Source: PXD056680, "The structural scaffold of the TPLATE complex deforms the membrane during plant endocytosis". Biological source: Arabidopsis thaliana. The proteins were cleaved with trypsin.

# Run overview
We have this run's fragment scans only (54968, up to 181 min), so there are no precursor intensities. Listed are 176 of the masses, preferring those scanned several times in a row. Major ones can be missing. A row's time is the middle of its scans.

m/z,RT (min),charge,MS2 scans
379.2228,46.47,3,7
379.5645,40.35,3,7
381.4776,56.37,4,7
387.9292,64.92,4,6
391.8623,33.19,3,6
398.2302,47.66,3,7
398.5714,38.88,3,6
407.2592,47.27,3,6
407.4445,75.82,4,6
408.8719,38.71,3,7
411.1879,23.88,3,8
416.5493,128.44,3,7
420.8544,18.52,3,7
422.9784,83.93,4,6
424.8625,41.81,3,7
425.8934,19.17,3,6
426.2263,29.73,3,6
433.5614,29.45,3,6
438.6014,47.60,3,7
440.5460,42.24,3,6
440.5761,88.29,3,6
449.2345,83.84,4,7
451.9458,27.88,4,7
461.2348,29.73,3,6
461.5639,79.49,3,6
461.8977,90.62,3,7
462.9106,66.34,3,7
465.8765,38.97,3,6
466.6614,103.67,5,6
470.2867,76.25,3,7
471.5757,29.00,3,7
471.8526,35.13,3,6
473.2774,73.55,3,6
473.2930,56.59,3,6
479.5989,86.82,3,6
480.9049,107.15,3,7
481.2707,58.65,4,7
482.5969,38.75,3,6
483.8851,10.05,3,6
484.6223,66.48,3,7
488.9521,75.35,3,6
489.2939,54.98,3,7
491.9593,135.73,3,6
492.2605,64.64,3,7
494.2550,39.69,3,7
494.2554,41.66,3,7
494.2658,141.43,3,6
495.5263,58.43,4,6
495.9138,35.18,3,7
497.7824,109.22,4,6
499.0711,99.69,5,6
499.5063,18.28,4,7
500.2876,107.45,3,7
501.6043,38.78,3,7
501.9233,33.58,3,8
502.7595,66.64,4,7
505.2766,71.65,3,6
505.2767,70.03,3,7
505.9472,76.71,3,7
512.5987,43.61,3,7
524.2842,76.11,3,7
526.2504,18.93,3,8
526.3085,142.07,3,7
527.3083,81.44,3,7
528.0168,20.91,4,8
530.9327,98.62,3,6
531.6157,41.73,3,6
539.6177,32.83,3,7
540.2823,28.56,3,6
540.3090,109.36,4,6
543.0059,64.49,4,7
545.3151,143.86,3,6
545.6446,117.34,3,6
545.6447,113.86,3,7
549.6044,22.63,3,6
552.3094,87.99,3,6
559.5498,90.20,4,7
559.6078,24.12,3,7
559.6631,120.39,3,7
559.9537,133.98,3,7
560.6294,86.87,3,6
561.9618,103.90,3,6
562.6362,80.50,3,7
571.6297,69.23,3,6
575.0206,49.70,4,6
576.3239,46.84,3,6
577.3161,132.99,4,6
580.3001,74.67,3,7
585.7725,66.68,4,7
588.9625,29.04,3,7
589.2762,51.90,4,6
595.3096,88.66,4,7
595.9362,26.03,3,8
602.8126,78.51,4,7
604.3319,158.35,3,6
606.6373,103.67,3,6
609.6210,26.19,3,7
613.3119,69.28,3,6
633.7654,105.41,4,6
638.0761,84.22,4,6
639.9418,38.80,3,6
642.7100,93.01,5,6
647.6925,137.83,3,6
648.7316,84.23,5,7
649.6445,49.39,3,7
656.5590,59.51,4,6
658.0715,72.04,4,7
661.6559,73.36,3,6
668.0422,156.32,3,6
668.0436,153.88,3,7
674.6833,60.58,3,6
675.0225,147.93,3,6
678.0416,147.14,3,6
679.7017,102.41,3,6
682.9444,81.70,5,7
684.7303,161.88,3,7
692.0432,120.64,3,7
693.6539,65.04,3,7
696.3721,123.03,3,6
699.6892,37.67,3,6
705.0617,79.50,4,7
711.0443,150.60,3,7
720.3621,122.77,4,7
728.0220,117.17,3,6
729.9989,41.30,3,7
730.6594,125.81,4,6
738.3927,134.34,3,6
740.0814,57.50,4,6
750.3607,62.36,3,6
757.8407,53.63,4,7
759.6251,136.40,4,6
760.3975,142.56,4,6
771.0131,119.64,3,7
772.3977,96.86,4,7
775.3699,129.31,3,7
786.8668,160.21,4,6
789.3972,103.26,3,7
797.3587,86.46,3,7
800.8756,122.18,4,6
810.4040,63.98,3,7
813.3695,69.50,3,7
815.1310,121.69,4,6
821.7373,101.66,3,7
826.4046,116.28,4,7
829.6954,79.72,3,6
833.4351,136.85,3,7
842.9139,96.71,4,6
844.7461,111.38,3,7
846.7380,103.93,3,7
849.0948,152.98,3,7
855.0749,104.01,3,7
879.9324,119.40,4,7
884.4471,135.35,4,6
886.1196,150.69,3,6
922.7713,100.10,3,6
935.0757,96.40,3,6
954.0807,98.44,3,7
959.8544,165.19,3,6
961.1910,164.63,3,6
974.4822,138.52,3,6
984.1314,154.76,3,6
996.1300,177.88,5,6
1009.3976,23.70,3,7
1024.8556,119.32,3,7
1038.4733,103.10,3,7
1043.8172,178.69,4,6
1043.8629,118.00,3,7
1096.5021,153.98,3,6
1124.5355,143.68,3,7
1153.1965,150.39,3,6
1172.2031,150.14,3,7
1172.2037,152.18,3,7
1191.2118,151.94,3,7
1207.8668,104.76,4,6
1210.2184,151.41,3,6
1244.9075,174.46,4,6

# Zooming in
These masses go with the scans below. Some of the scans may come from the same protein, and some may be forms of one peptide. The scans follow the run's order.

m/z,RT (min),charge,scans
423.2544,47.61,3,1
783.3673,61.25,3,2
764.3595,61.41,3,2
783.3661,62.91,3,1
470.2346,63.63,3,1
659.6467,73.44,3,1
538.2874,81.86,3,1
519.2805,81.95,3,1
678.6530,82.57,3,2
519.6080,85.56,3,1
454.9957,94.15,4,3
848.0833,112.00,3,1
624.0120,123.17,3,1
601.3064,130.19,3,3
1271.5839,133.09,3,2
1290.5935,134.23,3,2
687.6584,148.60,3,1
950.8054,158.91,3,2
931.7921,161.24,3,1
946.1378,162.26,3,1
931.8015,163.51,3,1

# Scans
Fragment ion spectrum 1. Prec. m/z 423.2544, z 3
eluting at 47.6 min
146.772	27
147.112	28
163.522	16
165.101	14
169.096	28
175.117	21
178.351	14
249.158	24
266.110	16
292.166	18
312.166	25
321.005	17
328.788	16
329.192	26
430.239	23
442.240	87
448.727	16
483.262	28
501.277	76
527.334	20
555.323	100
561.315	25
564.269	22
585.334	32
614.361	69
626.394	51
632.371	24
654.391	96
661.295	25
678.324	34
Fragment matches: 175.117 (y1), 329.192 (y3), 165.101 (y3(2+)), 430.239 (y4), 501.277 (y5), 614.361 (y6), 442.240 (b4), 555.323 (b5), 654.391 (b6), 312.166 (y3-17), 483.262 (y5-18), 626.394 (a6)
Putative IDs:
  RGVEIVIATPGR (almost certain)
From: DEAD-box ATP-dependent RNA helicase 30 (RH30, Q8W4R3)

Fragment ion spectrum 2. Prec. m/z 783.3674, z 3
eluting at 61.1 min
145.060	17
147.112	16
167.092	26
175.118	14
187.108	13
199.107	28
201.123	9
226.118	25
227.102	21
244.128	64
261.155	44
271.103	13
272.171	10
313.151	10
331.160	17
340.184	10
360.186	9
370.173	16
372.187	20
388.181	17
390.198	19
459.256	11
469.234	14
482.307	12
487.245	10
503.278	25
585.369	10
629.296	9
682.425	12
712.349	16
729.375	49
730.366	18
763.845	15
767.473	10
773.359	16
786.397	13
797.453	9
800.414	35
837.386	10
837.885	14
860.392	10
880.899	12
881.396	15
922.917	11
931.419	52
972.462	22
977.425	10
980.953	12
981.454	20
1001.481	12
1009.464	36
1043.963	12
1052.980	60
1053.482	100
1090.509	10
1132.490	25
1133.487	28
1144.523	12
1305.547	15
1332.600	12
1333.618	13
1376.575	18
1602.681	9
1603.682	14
Fragment matches: 147.112 (y1), 261.155 (y2), 390.198 (y3), 503.278 (y4), 729.375 (y6), 800.414 (y7), 972.462 (y9), 1132.490 (y10), 1332.600 (y12), 763.845 (y13(2+)), 837.386 (y14(2+)), 880.899 (y15(2+)), 931.419 (y16(2+)), 980.953 (y17(2+)), 1009.464 (y18(2+)), 1052.980 (y19(2+)), 145.060 (b2), 244.128 (b3), 331.160 (b4), 388.181 (b5), 487.245 (b6), 372.187 (y3-18), 712.349 (y6-17), 226.118 (b3-18), 313.151 (b4-18), 370.173 (b5-18), 469.234 (b6-18), 360.186 (a5), 459.256 (a6), 187.108 (internal VS), 199.107 (internal PE-28), 201.123 (internal VT), 227.102 (internal PE), 340.184 (internal PEI), 837.885 (y14(2+) M+1), 881.396 (y15(2+) M+1), 981.454 (y17(2+) M+1), 1053.482 (y19(2+) M+1), 1133.487 (y10 M+1)
Putative IDs:
  SGVSGVTSFH(cam)SIC(cam)GDAPEIENK (highly likely)
From: Protein RRC1 (RRC1, Q9C5J3)

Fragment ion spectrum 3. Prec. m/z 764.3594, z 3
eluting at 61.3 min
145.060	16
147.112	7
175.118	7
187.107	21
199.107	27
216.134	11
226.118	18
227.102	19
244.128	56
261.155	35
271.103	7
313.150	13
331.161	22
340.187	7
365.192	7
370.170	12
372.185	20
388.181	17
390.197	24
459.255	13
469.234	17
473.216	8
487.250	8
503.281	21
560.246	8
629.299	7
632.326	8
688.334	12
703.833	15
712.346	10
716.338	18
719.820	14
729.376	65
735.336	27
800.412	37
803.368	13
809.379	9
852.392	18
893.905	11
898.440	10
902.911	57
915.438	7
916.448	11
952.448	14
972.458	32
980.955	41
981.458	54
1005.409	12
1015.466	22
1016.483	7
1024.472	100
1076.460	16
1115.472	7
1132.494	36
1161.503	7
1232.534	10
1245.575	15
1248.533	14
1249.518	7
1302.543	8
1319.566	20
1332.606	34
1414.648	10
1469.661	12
Relative to scan 2, the neutral mass is about 57.02 Da lighter. Shared peaks include that scan's y2, y3, y4, y6, y7, y9, y10 and y12. Shifted by that mass, divided by the ion's charge: scan 2's y13(2+) to 735.336, y15(2+) to 852.392, y16(2+) to 902.911, y17(2+) to 952.448, y18(2+) to 980.955.
Fragment matches: 147.112 (y1), 261.155 (y2), 390.197 (y3), 503.281 (y4), 632.326 (y5), 729.376 (y6), 365.192 (y6(2+)), 800.412 (y7), 915.438 (y8), 972.458 (y9), 1132.494 (y10), 1245.575 (y11), 1332.606 (y12), 1469.661 (y13), 735.336 (y13(2+)), 852.392 (y15(2+)), 902.911 (y16(2+)), 952.448 (y17(2+)), 980.955 (y18(2+)), 1024.472 (y19(2+)), 716.338 (y20(3+)), 145.060 (b2), 244.128 (b3), 331.161 (b4), 388.181 (b5), 487.250 (b6), 372.185 (y3-18), 712.346 (y6-17), 1115.472 (y10-17), 893.905 (y16-18(2+)), 1015.466 (y19-18(2+)), 226.118 (b3-18), 313.150 (b4-18), 370.170 (b5-18), 216.134 (a3), 459.255 (a6), 187.107 (internal VS), 199.107 (internal PE-28), 227.102 (internal PE), 340.187 (internal PEI), 473.216 (internal TSFH), 981.458 (y18(2+) M+1)
Putative IDs:
  SGVSGVTSFHSIC(cam)GDAPEIENK (almost certain)
From: Protein RRC1 (RRC1, Q9C5J3)

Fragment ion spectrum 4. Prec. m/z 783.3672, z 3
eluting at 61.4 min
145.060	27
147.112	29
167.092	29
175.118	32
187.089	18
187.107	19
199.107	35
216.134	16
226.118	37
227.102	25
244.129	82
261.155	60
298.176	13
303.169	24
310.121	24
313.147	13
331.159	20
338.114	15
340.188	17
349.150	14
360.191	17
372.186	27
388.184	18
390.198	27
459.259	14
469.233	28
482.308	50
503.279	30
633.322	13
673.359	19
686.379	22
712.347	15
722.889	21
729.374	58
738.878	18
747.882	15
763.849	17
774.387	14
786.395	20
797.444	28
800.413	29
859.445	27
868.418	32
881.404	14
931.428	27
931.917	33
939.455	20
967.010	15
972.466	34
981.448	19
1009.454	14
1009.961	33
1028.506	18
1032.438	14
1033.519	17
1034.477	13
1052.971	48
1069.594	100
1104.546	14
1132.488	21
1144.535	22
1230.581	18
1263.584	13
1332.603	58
Same precursor as scan 2 and at about the same time. The peaks in common include scan 2's y7, y9, y10, y12, y13(2+), y16(2+), y18(2+) and y19(2+).
Fragment matches: 147.112 (y1), 261.155 (y2), 390.198 (y3), 503.279 (y4), 729.374 (y6), 800.413 (y7), 972.466 (y9), 1132.488 (y10), 1332.603 (y12), 763.849 (y13(2+)), 931.428 (y16(2+)), 1009.454 (y18(2+)), 1052.971 (y19(2+)), 145.060 (b2), 244.129 (b3), 331.159 (b4), 388.184 (b5), 372.186 (y3-18), 187.089 (y3-17(2+)), 712.347 (y6-17), 226.118 (b3-18), 313.147 (b4-18), 469.233 (b6-18), 216.134 (a3), 187.107 (internal VS), 199.107 (internal PE-28), 227.102 (internal PE), 340.188 (internal PEI), 1009.961 (y18(2+) M+1)
Putative IDs:
  SGVSGVTSFH(cam)SIC(cam)GDAPEIENK (highly likely)
From: Protein RRC1 (RRC1, Q9C5J3)

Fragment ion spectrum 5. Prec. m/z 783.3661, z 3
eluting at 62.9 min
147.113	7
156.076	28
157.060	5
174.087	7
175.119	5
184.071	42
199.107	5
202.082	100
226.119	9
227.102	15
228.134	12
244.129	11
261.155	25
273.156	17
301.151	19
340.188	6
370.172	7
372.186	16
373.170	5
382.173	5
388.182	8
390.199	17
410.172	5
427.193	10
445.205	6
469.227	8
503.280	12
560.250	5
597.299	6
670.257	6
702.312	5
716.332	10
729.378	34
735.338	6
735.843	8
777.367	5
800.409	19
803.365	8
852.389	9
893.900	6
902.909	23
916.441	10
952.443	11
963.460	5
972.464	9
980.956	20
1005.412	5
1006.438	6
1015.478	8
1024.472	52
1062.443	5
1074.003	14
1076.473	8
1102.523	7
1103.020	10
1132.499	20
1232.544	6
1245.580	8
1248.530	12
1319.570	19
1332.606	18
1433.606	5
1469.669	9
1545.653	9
The same precursor as scan 4, but 2 min later. A modification may sit on another residue here, which would move the fragments between the two sites. The peaks in common include scan 4's y2, y3, y4, y6, y7, y9, y10 and y12.
Fragment matches: 147.113 (y1), 261.155 (y2), 390.199 (y3), 503.280 (y4), 729.378 (y6), 800.409 (y7), 972.464 (y9), 1132.499 (y10), 1245.580 (y11), 1332.606 (y12), 1469.669 (y13), 735.338 (y13(2+)), 852.389 (y15(2+)), 902.909 (y16(2+)), 952.443 (y17(2+)), 980.956 (y18(2+)), 1024.472 (y19(2+)), 1074.003 (y20(2+)), 1102.523 (y21(2+)), 202.082 (b2), 301.151 (b3), 388.182 (b4), 445.205 (b5), 244.129 (y2-17), 372.186 (y3-18), 373.170 (y3-17), 893.900 (y16-18(2+)), 184.071 (b2-18), 370.172 (b4-18), 427.193 (b5-18), 174.087 (a2), 273.156 (a3), 777.367 (p-18(3+)), 199.107 (internal PE-28), 227.102 (internal PE), 340.188 (internal PEI), 469.227 (internal PEIE), 735.843 (y13(2+) M+1), 1103.020 (y21(2+) M+1)
Putative IDs:
  (cam)-SGVSGVTSFHSIC(cam)GDAPEIENK (highly likely)
From: Protein RRC1 (RRC1, Q9C5J3)

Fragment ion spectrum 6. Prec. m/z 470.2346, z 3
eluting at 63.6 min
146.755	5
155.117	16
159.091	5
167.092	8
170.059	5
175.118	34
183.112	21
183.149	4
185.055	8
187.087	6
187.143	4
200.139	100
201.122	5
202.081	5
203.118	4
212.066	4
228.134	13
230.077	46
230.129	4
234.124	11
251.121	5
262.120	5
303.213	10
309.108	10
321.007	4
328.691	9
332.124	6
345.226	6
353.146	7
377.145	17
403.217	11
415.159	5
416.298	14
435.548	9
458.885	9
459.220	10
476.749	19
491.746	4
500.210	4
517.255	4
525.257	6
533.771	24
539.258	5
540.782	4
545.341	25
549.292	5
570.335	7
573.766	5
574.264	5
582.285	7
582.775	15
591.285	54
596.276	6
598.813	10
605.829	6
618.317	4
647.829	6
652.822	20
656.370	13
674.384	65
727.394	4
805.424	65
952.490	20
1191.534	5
Fragment matches: 175.118 (y1), 303.213 (y2), 416.298 (y3), 545.341 (y4), 674.384 (y5), 805.424 (y6), 403.217 (y6(2+)), 952.490 (y7), 476.749 (y7(2+)), 533.771 (y8(2+)), 591.285 (y9(2+)), 647.829 (y10(2+)), 228.134 (b2), 656.370 (y5-18), 328.691 (y5-18(2+)), 525.257 (y8-17(2+)), 582.285 (y9-18(2+)), 582.775 (y9-17(2+)), 200.139 (a2), 202.081 (internal DN-28), 230.077 (internal DN), 234.124 (internal NF-28), 262.120 (internal NF), 377.145 (internal DNF)
Putative IDs:
  NIDNFMEELKR (almost certain)
From: Protein RRC1 (RRC1, Q9C5J3)

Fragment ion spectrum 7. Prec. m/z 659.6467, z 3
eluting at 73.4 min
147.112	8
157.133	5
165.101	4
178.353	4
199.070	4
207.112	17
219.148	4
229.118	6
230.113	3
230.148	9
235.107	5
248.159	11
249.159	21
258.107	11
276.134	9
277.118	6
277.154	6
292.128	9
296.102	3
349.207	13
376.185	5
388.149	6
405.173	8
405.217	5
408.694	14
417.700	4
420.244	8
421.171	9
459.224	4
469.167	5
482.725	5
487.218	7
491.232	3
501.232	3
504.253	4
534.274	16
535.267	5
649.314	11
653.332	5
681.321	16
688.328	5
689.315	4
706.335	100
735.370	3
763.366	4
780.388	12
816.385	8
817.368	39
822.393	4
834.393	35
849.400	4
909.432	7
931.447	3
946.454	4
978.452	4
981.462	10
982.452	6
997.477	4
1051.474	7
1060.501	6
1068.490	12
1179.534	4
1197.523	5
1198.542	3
Fragment matches: 147.112 (y1), 248.159 (y2), 349.207 (y3), 420.244 (y4), 649.314 (y6), 706.335 (y7), 834.393 (y8), 417.700 (y8(2+)), 981.462 (y9), 491.232 (y9(2+)), 1068.490 (y10), 1197.523 (y11), 277.154 (b2), 681.321 (b5), 780.388 (b6), 909.432 (b7), 230.148 (y2-18), 688.328 (y7-18), 689.315 (y7-17), 816.385 (y8-18), 817.368 (y8-17), 408.694 (y8-18(2+)), 482.725 (y9-17(2+)), 1051.474 (y10-17), 1179.534 (y11-18), 763.366 (b6-17), 978.452 (b8-18), 249.159 (a2), 653.332 (a5), 207.112 (internal SF-28), 229.118 (internal VE), 230.113 (internal QE-28), 235.107 (internal SF), 258.107 (internal QE), 276.134 (internal FQ), 277.118 (internal EF), 292.128 (internal YQ), 376.185 (internal EFV), 405.173 (internal QEF), 421.171 (internal YQE)
Putative IDs:
  LYQEFVESFQGDNATTK (almost certain)
From: Protein RRC1 (RRC1, Q9C5J3)

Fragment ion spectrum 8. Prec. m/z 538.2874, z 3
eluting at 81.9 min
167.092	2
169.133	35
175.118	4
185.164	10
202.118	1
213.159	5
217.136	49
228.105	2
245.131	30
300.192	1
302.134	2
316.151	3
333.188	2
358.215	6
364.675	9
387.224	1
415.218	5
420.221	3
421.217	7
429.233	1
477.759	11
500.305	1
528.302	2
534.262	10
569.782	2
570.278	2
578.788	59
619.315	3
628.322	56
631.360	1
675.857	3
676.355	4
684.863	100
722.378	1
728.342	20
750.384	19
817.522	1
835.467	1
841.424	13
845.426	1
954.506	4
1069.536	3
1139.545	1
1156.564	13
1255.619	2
Fragment matches: 175.118 (y1), 333.188 (y3), 420.221 (y4), 534.262 (y5), 728.342 (y6), 364.675 (y6(2+)), 841.424 (y7), 421.217 (y7(2+)), 954.506 (y8), 477.759 (y8(2+)), 1069.536 (y9), 1156.564 (y10), 578.788 (y10(2+)), 628.322 (y11(2+)), 684.863 (y12(2+)), 750.384 (y13(2+)), 245.131 (b2), 358.215 (b3), 1139.545 (y10-17), 569.782 (y10-18(2+)), 570.278 (y10-17(2+)), 619.315 (y11-18(2+)), 675.857 (y12-18(2+)), 676.355 (y12-17(2+)), 217.136 (a2), 185.164 (internal LV-28), 213.159 (internal LV), 300.192 (internal LVS), 302.134 (internal VSD), 316.151 (internal SDI), 415.218 (internal LVSD), 429.233 (internal SDIL)
Putative IDs:
  LMLVSDILH(cam)NSSAR (highly likely)
From: Protein RRC1 (RRC1, Q9C5J3) (or a close relative)

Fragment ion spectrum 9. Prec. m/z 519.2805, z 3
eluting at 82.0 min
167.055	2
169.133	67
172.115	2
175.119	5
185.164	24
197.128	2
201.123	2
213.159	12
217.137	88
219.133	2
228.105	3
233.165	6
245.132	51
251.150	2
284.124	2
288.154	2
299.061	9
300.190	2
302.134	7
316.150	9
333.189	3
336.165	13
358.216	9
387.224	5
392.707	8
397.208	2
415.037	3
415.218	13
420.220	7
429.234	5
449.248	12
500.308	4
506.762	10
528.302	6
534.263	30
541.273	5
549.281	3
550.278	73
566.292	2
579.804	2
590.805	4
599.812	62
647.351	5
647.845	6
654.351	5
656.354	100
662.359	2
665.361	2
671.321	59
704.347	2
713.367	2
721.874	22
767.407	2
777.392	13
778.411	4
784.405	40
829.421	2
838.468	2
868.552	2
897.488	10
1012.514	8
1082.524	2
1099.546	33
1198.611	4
Compared with scan 8, this peptide measures about 57.02 Da lighter. The peaks in common include scan 8's b2, b3, y1, y3, y4 and y5. Shifted by that mass, divided by the ion's charge: scan 8's y6 to 671.321, y6(2+) to 336.165, y7 to 784.405, y7(2+) to 392.707, y8 to 897.488.
Fragment matches: 175.119 (y1), 333.189 (y3), 420.220 (y4), 534.263 (y5), 671.321 (y6), 336.165 (y6(2+)), 784.405 (y7), 392.707 (y7(2+)), 897.488 (y8), 449.248 (y8(2+)), 1012.514 (y9), 506.762 (y9(2+)), 1099.546 (y10), 550.278 (y10(2+)), 1198.611 (y11), 599.812 (y11(2+)), 656.354 (y12(2+)), 721.874 (y13(2+)), 245.132 (b2), 358.216 (b3), 1082.524 (y10-17), 541.273 (y10-18(2+)), 590.805 (y11-18(2+)), 647.351 (y12-18(2+)), 647.845 (y12-17(2+)), 713.367 (y13-17(2+)), 217.137 (a2), 778.411 (p(2+)), 185.164 (internal LV-28), 213.159 (internal LV), 251.150 (internal LH), 284.124 (internal VSD-18), 300.190 (internal LVS), 302.134 (internal VSD), 316.150 (internal SDI), 415.218 (internal LVSD), 429.234 (internal SDIL)
Putative IDs:
  LMLVSDILHNSSAR (more likely than not)
  LMLVSDIIHNSSAR (less likely)
From: Protein RRC1 (RRC1, Q9C5J3) (or a close relative)

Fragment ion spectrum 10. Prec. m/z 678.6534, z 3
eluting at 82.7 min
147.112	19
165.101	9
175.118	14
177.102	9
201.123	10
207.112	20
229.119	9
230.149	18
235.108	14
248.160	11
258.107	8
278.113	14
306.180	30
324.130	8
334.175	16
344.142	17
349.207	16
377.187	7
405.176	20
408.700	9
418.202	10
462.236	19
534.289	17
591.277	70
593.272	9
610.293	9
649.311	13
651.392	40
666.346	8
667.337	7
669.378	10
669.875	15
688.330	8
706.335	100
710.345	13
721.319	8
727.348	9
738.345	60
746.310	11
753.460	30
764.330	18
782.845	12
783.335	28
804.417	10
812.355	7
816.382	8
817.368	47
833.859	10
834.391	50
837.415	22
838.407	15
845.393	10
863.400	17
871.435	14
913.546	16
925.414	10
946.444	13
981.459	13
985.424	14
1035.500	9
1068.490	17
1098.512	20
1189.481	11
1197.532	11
Against scan 7, the neutral mass is about 57.02 Da heavier. Shared peaks include that scan's y2, y3, y6, y7, y8, y9, y10 and y11. Moved by the same mass: scan 7's b2 to 334.175, b5 to 738.345, b6 to 837.415.
Fragment matches: 147.112 (y1), 248.160 (y2), 349.207 (y3), 534.289 (y5), 649.311 (y6), 706.335 (y7), 834.391 (y8), 981.459 (y9), 1068.490 (y10), 1197.532 (y11), 334.175 (b2), 462.236 (b3), 591.277 (b4), 738.345 (b5), 837.415 (b6), 230.149 (y2-18), 688.330 (y7-18), 816.382 (y8-18), 817.368 (y8-17), 408.700 (y8-18(2+)), 721.319 (b5-17), 306.180 (a2), 710.345 (a5), 201.123 (internal VE-28), 207.112 (internal SF-28), 229.119 (internal VE), 235.108 (internal SF), 258.107 (internal QE), 405.176 (internal QEF)
Putative IDs:
  (cam)-LYQEFVESFQGDNATTK (more likely than not)
From: Protein RRC1 (RRC1, Q9C5J3), if the peptide is right

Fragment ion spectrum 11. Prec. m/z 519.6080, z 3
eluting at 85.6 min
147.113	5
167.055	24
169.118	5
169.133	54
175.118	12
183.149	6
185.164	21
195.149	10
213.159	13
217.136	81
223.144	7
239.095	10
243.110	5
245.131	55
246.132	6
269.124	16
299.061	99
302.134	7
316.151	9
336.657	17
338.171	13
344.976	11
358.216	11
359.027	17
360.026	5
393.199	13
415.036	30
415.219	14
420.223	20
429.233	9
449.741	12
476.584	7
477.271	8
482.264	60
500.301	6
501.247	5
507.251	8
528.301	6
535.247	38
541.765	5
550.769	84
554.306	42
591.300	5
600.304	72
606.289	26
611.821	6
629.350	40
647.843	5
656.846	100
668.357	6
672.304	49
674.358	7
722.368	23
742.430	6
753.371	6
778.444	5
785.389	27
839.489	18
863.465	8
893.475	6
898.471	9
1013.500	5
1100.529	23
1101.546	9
Relative to scan 8, the neutral mass is about 56.04 Da lighter. Recurring here: scan 8's b2, b3, y1 and y4. Moved by the same mass, divided by the ion's charge: that scan's y6 to 672.304, y6(2+) to 336.657, y7 to 785.389, y7(2+) to 393.199, y8 to 898.471.
Fragment matches: 175.118 (y1), 420.223 (y4), 535.247 (y5), 672.304 (y6), 336.657 (y6(2+)), 785.389 (y7), 393.199 (y7(2+)), 898.471 (y8), 449.741 (y8(2+)), 1013.500 (y9), 507.251 (y9(2+)), 1100.529 (y10), 550.769 (y10(2+)), 600.304 (y11(2+)), 656.846 (y12(2+)), 722.368 (y13(2+)), 245.131 (b2), 358.216 (b3), 541.765 (y10-18(2+)), 591.300 (y11-18(2+)), 647.843 (y12-18(2+)), 217.136 (a2), 185.164 (internal LV-28), 213.159 (internal LV), 302.134 (internal VSD), 316.151 (internal SDI), 415.219 (internal LVSD), 429.233 (internal SDIL)
Putative IDs:
  LMLVSDILHN(deam)SSAR (almost certain)
From: Protein RRC1 (RRC1, Q9C5J3) (or a close relative)

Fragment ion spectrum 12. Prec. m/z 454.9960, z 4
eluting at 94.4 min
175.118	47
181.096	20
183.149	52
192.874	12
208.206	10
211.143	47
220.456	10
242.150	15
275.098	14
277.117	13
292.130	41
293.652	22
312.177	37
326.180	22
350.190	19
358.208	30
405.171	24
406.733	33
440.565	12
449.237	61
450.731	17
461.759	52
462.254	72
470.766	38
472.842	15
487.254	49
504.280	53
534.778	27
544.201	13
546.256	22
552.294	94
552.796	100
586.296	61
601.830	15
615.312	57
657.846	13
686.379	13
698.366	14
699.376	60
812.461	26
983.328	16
Fragment matches: 175.118 (y1), 312.177 (y2), 449.237 (y3), 586.296 (y4), 293.652 (y4(2+)), 699.376 (y5), 350.190 (y5(2+)), 812.461 (y6), 406.733 (y6(2+)), 470.766 (y7(2+)), 552.294 (y8(2+)), 601.830 (y9(2+)), 211.143 (b2), 358.208 (b3), 487.254 (b4), 615.312 (b5), 462.254 (y7-17(2+)), 183.149 (a2), 450.731 (p-17(4+)), 242.150 (internal QI), 277.117 (internal FE), 292.130 (internal YQ), 504.280 (internal VYQI), 552.796 (y8(2+) M+1)
Putative IDs:
  PIFEQVYQILHHHR (almost certain)
From: Varicose-related protein (VCR, Q9LTT9) (or a close relative)

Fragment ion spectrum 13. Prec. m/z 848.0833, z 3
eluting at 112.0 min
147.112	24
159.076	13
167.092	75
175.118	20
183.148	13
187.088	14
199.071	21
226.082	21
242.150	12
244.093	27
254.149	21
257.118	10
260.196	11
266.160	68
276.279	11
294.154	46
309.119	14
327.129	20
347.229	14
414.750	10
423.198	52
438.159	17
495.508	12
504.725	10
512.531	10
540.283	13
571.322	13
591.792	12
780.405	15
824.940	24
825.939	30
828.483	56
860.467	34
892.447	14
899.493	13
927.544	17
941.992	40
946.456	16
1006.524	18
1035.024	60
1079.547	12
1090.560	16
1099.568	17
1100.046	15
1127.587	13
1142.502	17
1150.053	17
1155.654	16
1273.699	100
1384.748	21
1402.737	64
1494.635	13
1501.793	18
Fragment matches: 147.112 (y1), 260.196 (y2), 347.229 (y3), 828.483 (y8), 414.750 (y8(2+)), 927.544 (y9), 1155.654 (y11), 824.940 (y15(2+)), 860.467 (y16(2+)), 941.992 (y17(2+)), 1006.524 (y18(2+)), 1035.024 (y19(2+)), 1099.568 (y20(2+)), 244.093 (b2), 1090.560 (y20-18(2+)), 226.082 (b2-18), 327.129 (b3-18), 242.150 (internal AGL), 254.149 (internal VPG), 423.198 (internal H(cam)EV)
Putative IDs:
  ENTEGEYAGLEH(cam)EVVPGVVESLK (about even)
  ENTEGEYAGLE(cam)HEVVPGVVESLK (less likely)
From: Isocitrate dehydrogenase [NAD] regulatory subunit 1, mitochondrial (IDH1, Q8LFC0) (or a close relative), if the peptide is right

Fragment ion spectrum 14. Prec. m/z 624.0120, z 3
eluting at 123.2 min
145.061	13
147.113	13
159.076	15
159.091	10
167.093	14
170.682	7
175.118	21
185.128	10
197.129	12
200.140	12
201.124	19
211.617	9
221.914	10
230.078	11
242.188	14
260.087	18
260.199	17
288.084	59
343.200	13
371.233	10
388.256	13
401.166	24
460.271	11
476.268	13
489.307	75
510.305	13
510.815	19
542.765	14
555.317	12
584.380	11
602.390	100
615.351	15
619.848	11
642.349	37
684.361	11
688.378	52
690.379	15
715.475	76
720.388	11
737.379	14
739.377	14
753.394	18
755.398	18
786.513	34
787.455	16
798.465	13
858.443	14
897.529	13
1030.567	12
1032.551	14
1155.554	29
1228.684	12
Fragment matches: 147.113 (y1), 260.199 (y2), 388.256 (y3), 489.307 (y4), 602.390 (y5), 715.475 (y6), 786.513 (y7), 1228.684 (y11), 288.084 (b2), 401.166 (b3), 642.349 (b5), 542.765 (b9(2+)), 1155.554 (b10), 242.188 (y2-18), 371.233 (y3-17), 584.380 (y5-18), 145.061 (a1), 260.087 (a2), 185.128 (internal AL), 343.200 (internal LTQ)
Putative IDs:
  (cam)-DDLKLPTDEALLTQLK (more likely than not)
From: Eukaryotic translation initiation factor 5A-3 (ELF5A-3, Q9C505), if the peptide is right

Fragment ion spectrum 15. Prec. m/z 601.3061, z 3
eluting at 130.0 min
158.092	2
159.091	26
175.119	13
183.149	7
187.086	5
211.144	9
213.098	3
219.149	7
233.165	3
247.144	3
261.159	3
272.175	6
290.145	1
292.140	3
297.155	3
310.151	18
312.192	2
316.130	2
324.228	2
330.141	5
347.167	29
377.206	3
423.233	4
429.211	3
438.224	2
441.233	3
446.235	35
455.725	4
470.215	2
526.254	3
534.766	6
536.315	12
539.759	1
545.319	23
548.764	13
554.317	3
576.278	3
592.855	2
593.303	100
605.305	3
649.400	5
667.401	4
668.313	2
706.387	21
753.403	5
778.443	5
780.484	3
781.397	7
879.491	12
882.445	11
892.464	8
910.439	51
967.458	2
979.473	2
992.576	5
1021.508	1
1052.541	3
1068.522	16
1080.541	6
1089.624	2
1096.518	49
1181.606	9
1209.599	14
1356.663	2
Fragment matches: 175.119 (y1), 1096.518 (y9), 548.764 (y9(2+)), 1209.599 (y10), 605.305 (y10(2+)), 593.303 (b5), 706.387 (b6), 158.092 (y1-17), 539.759 (y9-18(2+)), 187.086 (b2-18), 576.278 (b5-17)
Putative IDs:
  FGLFQLDTNFIAMER (less likely)
From: hypothetical protein (AT9943_LOCUS19176, A0A7G2FEQ1), if the peptide is right

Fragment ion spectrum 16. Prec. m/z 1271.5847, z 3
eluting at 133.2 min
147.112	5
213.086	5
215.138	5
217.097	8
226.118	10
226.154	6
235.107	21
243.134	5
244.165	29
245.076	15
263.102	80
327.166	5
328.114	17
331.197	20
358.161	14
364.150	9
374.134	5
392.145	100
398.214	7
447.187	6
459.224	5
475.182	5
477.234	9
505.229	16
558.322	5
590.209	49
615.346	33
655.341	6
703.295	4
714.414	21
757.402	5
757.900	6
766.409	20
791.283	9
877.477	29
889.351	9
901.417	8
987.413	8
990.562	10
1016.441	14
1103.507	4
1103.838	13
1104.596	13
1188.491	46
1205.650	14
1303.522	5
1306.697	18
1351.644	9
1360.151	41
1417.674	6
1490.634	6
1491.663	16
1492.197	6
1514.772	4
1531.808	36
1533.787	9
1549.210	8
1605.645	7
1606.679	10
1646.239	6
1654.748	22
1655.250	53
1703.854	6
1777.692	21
Fragment matches: 147.112 (y1), 244.165 (y2), 331.197 (y3), 558.322 (y5), 615.346 (y6), 714.414 (y7), 877.477 (y8), 990.562 (y9), 1104.596 (y10), 1205.650 (y11), 1306.697 (y12), 1531.808 (y14), 766.409 (y14(2+)), 1703.854 (y16), 1360.151 (y26(2+)), 1417.674 (y27(2+)), 1654.748 (y31(2+)), 263.102 (b2), 392.145 (b3), 505.229 (b4), 226.154 (y2-18), 1514.772 (y14-17), 757.402 (y14-18(2+)), 757.900 (y14-17(2+)), 1351.644 (y26-17(2+)), 1646.239 (y31-17(2+)), 374.134 (b3-18), 235.107 (a2), 364.150 (a3), 477.234 (a4), 213.086 (internal PD), 215.138 (internal EL-28), 226.118 (internal PQ), 243.134 (internal EL), 245.076 (internal DE), 327.166 (internal PQT), 328.114 (internal PDD), 358.161 (internal DEL), 398.214 (internal PSGR), 447.187 (internal FDPS), 475.182 (internal PDDF), 590.209 (internal PDDFD), 655.341 (internal PQTTNL), 1655.250 (y31(2+) M+1)
Putative IDs:
  FDELPDDFDPSGRPGSFDDGDPQTTNLYVGNLSPK (almost certain)
From: Protein RRC1 (RRC1, Q9C5J3)

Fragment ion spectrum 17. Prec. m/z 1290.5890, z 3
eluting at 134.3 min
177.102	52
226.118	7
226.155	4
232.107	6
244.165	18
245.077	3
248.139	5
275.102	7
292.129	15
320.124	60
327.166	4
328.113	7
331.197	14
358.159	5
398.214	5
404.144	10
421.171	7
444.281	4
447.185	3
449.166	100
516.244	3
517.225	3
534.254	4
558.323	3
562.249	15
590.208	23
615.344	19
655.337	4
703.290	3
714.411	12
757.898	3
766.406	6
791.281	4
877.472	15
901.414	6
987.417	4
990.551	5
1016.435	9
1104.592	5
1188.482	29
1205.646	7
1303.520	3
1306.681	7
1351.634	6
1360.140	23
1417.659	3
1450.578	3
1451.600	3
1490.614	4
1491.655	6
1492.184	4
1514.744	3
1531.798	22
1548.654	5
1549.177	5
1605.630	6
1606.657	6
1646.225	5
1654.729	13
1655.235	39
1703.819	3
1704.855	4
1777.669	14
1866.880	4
Relative to scan 16, this peptide measures about 57.01 Da heavier. Shared peaks include that scan's y10, y11, y12, y14, y14(2+), y26(2+), y27(2+) and y31(2+). Shifted by that mass: scan 16's b2 to 320.124, b3 to 449.166, b4 to 562.249.
Fragment matches: 244.165 (y2), 331.197 (y3), 444.281 (y4), 558.323 (y5), 615.344 (y6), 714.411 (y7), 877.472 (y8), 990.551 (y9), 1104.592 (y10), 1205.646 (y11), 1306.681 (y12), 1531.798 (y14), 766.406 (y14(2+)), 1360.140 (y26(2+)), 1417.659 (y27(2+)), 1654.729 (y31(2+)), 320.124 (b2), 449.166 (b3), 562.249 (b4), 1548.654 (b13), 226.155 (y2-18), 757.898 (y14-17(2+)), 1351.634 (y26-17(2+)), 1646.225 (y31-17(2+)), 177.102 (a1), 292.129 (a2), 421.171 (a3), 534.254 (a4), 226.118 (internal PQ), 245.077 (internal DE), 327.166 (internal PQT), 328.113 (internal PDD), 358.159 (internal DEL), 398.214 (internal PSGR), 447.185 (internal FDPS), 590.208 (internal PDDFD), 655.337 (internal PQTTNL), 1655.235 (y31(2+) M+1)
Putative IDs:
  (cam)-FDELPDDFDPSGRPGSFDDGDPQTTNLYVGNLSPK (more likely than not)
From: Protein RRC1 (RRC1, Q9C5J3), if the peptide is right

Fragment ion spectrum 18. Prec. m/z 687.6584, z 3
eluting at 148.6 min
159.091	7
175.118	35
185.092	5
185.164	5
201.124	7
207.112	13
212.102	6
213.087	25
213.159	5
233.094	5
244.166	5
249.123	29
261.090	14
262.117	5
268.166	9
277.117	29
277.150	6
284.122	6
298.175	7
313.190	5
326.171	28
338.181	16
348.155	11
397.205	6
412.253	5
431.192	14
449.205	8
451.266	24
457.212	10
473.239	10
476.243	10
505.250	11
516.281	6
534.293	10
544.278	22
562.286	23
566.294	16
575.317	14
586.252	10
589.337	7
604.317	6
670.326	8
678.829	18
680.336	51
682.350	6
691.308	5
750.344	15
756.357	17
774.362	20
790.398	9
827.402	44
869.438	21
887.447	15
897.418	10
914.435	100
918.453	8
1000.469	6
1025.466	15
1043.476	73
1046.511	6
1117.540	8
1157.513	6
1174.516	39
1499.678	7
Fragment matches: 175.118 (y1), 338.181 (y2), 451.266 (y3), 566.294 (y4), 680.336 (y5), 827.402 (y6), 914.435 (y7), 1043.476 (y8), 1174.516 (y9), 1499.678 (y12), 750.344 (y12(2+)), 277.117 (b2), 348.155 (b3), 449.205 (b4), 562.286 (b5), 774.362 (b7), 887.447 (b8), 1025.466 (y8-18), 431.192 (b4-18), 544.278 (b5-18), 756.357 (b7-18), 869.438 (b8-18), 1000.469 (b9-18), 249.123 (a2), 534.293 (a5), 185.092 (internal PD-28), 213.087 (internal PD), 233.094 (internal ME-28), 261.090 (internal ME), 262.117 (internal FN), 326.171 (internal LPD), 457.212 (internal PDIM), 586.252 (internal PDIME)
Putative IDs:
  FEATLPDIMESFNDLYR (almost certain)
From: Protein RRC1 (RRC1, Q9C5J3)

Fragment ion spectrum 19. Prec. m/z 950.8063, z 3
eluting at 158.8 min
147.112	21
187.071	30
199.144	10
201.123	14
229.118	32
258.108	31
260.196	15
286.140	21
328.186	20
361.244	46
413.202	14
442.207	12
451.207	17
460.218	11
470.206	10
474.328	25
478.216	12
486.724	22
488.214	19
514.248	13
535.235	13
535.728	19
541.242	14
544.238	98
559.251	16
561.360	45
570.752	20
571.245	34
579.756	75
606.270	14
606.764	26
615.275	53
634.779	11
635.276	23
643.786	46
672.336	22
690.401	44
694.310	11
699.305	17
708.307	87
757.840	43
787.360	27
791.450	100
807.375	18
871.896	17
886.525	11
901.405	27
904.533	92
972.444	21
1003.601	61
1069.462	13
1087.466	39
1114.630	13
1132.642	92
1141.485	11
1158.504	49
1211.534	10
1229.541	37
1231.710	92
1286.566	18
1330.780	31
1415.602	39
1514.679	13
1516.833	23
Fragment matches: 147.112 (y1), 260.196 (y2), 361.244 (y3), 474.328 (y4), 561.360 (y5), 690.401 (y6), 791.450 (y7), 904.533 (y8), 1003.601 (y9), 1132.642 (y10), 1231.710 (y11), 1330.780 (y12), 1516.833 (y14), 187.071 (b1), 258.108 (b2), 886.525 (y8-18), 1114.630 (y10-18), 286.140 (internal GEV), 328.186 (internal EVV)
Putative IDs:
  (cam)-EAMGFALDNADAAGEVVEVLTESLTLK (about even)
  E(cam)AMGFALDNADAAGEVVEVLTESLTLK (less likely)
From: Protein RRC1 (RRC1, Q9C5J3)

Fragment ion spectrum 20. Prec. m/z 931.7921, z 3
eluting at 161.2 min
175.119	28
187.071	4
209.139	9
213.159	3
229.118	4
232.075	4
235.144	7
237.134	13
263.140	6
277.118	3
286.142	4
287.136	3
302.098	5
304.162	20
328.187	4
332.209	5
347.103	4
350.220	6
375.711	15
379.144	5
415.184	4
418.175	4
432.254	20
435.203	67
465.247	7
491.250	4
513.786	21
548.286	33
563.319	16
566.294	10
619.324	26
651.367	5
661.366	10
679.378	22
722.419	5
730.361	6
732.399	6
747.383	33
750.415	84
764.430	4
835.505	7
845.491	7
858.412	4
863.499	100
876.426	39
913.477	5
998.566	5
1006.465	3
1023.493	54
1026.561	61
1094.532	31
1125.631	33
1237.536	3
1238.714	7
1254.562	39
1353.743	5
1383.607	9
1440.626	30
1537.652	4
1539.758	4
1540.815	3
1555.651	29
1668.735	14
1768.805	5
Fragment matches: 175.119 (y1), 304.162 (y2), 435.203 (y3), 548.286 (y4), 619.324 (y5), 747.383 (y6), 876.426 (y7), 1023.493 (y8), 1094.532 (y9), 1254.562 (y10), 1383.607 (y11), 1440.626 (y12), 1555.651 (y13), 1668.735 (y14), 237.134 (b2), 350.220 (b3), 465.247 (b4), 566.294 (b5), 679.378 (b6), 750.415 (b7), 375.711 (b7(2+)), 863.499 (b8), 432.254 (b8(2+)), 1026.561 (b9), 513.786 (b9(2+)), 1125.631 (b10), 563.319 (b10(2+)), 1238.714 (b11), 1353.743 (b12), 287.136 (y2-17), 418.175 (y3-17), 730.361 (y6-17), 858.412 (y7-18), 1006.465 (y8-17), 1237.536 (y10-17), 1537.652 (y13-18), 332.209 (b3-18), 661.366 (b6-18), 732.399 (b7-18), 845.491 (b8-18), 209.139 (a2), 722.419 (a7), 835.505 (a8), 998.566 (a9), 187.071 (internal GE), 213.159 (internal VI), 229.118 (internal ID), 232.075 (internal C(cam)A), 235.144 (internal YV-28), 263.140 (internal YV), 277.118 (internal FE), 286.142 (internal LDG), 302.098 (internal DGE), 328.187 (internal VID), 347.103 (internal GEC(cam)), 379.144 (internal C(cam)AF), 415.184 (internal LDGE), 491.250 (internal YVLD)
Putative IDs:
  HVIDTLALYVLDGEC(cam)AFEQAIMER (almost certain)
From: Protein RRC1 (RRC1, Q9C5J3)

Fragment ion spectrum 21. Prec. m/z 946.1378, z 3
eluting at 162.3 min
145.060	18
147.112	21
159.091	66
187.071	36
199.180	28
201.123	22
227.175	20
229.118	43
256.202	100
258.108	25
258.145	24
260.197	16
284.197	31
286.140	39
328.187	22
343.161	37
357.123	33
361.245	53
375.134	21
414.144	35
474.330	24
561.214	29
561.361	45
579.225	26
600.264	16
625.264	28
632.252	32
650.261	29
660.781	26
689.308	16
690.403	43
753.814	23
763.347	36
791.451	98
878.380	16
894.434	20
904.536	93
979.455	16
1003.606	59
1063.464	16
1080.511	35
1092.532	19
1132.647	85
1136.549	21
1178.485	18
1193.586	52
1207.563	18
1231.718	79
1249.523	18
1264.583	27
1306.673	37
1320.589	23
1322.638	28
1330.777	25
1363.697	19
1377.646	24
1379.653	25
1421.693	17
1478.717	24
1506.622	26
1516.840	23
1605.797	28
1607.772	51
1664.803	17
Fragment matches: no ion series assigned
Putative IDs: unassigned

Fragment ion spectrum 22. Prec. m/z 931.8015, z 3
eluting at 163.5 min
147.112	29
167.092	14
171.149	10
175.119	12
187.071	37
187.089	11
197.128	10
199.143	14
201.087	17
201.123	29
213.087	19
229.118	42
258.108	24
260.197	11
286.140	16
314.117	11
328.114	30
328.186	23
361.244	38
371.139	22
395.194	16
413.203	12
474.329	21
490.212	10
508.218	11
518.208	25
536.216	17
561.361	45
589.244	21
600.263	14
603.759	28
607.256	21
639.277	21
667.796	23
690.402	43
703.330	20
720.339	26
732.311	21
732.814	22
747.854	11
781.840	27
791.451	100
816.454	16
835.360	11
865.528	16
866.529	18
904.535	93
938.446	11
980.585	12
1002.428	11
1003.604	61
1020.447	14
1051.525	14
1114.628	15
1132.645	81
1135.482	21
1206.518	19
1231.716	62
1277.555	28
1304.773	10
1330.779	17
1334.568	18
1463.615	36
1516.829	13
Fragment matches: 147.112 (y1), 260.197 (y2), 361.244 (y3), 474.329 (y4), 561.361 (y5), 690.402 (y6), 791.451 (y7), 904.535 (y8), 1003.604 (y9), 1132.645 (y10), 1231.716 (y11), 1330.779 (y12), 201.087 (b2), 536.216 (b5), 607.256 (b6), 720.339 (b7), 835.360 (b8), 1020.447 (b10), 1135.482 (b11), 1206.518 (b12), 1277.555 (b13), 1334.568 (b14), 1463.615 (b15), 1114.628 (y10-18), 314.117 (b3-18), 371.139 (b4-18), 518.208 (b5-18), 589.244 (b6-18), 1002.428 (b10-18), 171.149 (internal VV-28), 187.071 (internal AD), 199.143 (internal VV), 201.123 (internal SL), 229.118 (internal LD), 258.108 (internal ADA), 286.140 (internal GEV), 328.186 (internal EVV)
Putative IDs:
  EAMGFALDNADAAGEVVEVLTESLTLK (almost certain)
From: Protein RRC1 (RRC1, Q9C5J3)

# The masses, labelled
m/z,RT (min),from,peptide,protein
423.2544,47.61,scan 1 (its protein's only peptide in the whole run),RGVEIVIATPGR,RH30 (rests on one peptide)
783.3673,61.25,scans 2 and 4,SGVSGVTSFH(cam)SIC(cam)GDAPEIENK,RRC1
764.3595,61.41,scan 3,SGVSGVTSFHSIC(cam)GDAPEIENK,RRC1
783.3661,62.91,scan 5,(cam)-SGVSGVTSFHSIC(cam)GDAPEIENK,RRC1
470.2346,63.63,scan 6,NIDNFMEELKR,RRC1
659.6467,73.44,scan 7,LYQEFVESFQGDNATTK,RRC1
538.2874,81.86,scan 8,LMLVSDILH(cam)NSSAR,RRC1 (or a close relative)
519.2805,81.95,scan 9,LMLVSDILHNSSAR (I or L uncertain),RRC1 (or a close relative)
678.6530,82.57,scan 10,(cam)-LYQEFVESFQGDNATTK (uncertain),"RRC1, if the peptide is right"
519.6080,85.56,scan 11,LMLVSDILHN(deam)SSAR,RRC1 (or a close relative)
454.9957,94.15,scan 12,PIFEQVYQILHHHR,VCR (or a close relative)
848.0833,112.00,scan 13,ENTEGEYAGLEH(cam)EVVPGVVESLK (uncertain),"IDH1 (or a close relative), if the peptide is right"
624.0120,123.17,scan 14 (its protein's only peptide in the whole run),(cam)-DDLKLPTDEALLTQLK (uncertain),"ELF5A-3, if the peptide is right (rests on one peptide)"
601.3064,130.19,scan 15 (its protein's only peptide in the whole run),FGLFQLDTNFIAMER (only a guess),"hypothetical protein (A0A7G2FEQ1), if the peptide is right (rests on one peptide)"
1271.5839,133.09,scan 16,FDELPDDFDPSGRPGSFDDGDPQTTNLYVGNLSPK,RRC1
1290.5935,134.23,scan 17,(cam)-FDELPDDFDPSGRPGSFDDGDPQTTNLYVGNLSPK (uncertain),"RRC1, if the peptide is right"
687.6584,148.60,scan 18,FEATLPDIMESFNDLYR,RRC1
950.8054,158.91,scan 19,(cam)-EAMGFALDNADAAGEVVEVLTESLTLK (site uncertain),RRC1
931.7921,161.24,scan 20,HVIDTLALYVLDGEC(cam)AFEQAIMER,RRC1
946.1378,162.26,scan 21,unlabelled,-
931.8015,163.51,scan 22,EAMGFALDNADAAGEVVEVLTESLTLK,RRC1

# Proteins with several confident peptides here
- Scans 2, 3, 4, 5, 6, 7, 8, 9, 11, 16, 18, 19, 20 and 22: 8 peptides of Protein RRC1 (RRC1, Q9C5J3). These scans cover residues 34-50, 121-131, 155-189, 328-351, 461-487, 498-511, 522-538 and 581-602 of its 946 residues. 1 of the peptides could also come from a close relative. Scans 10 and 17 may belong here too.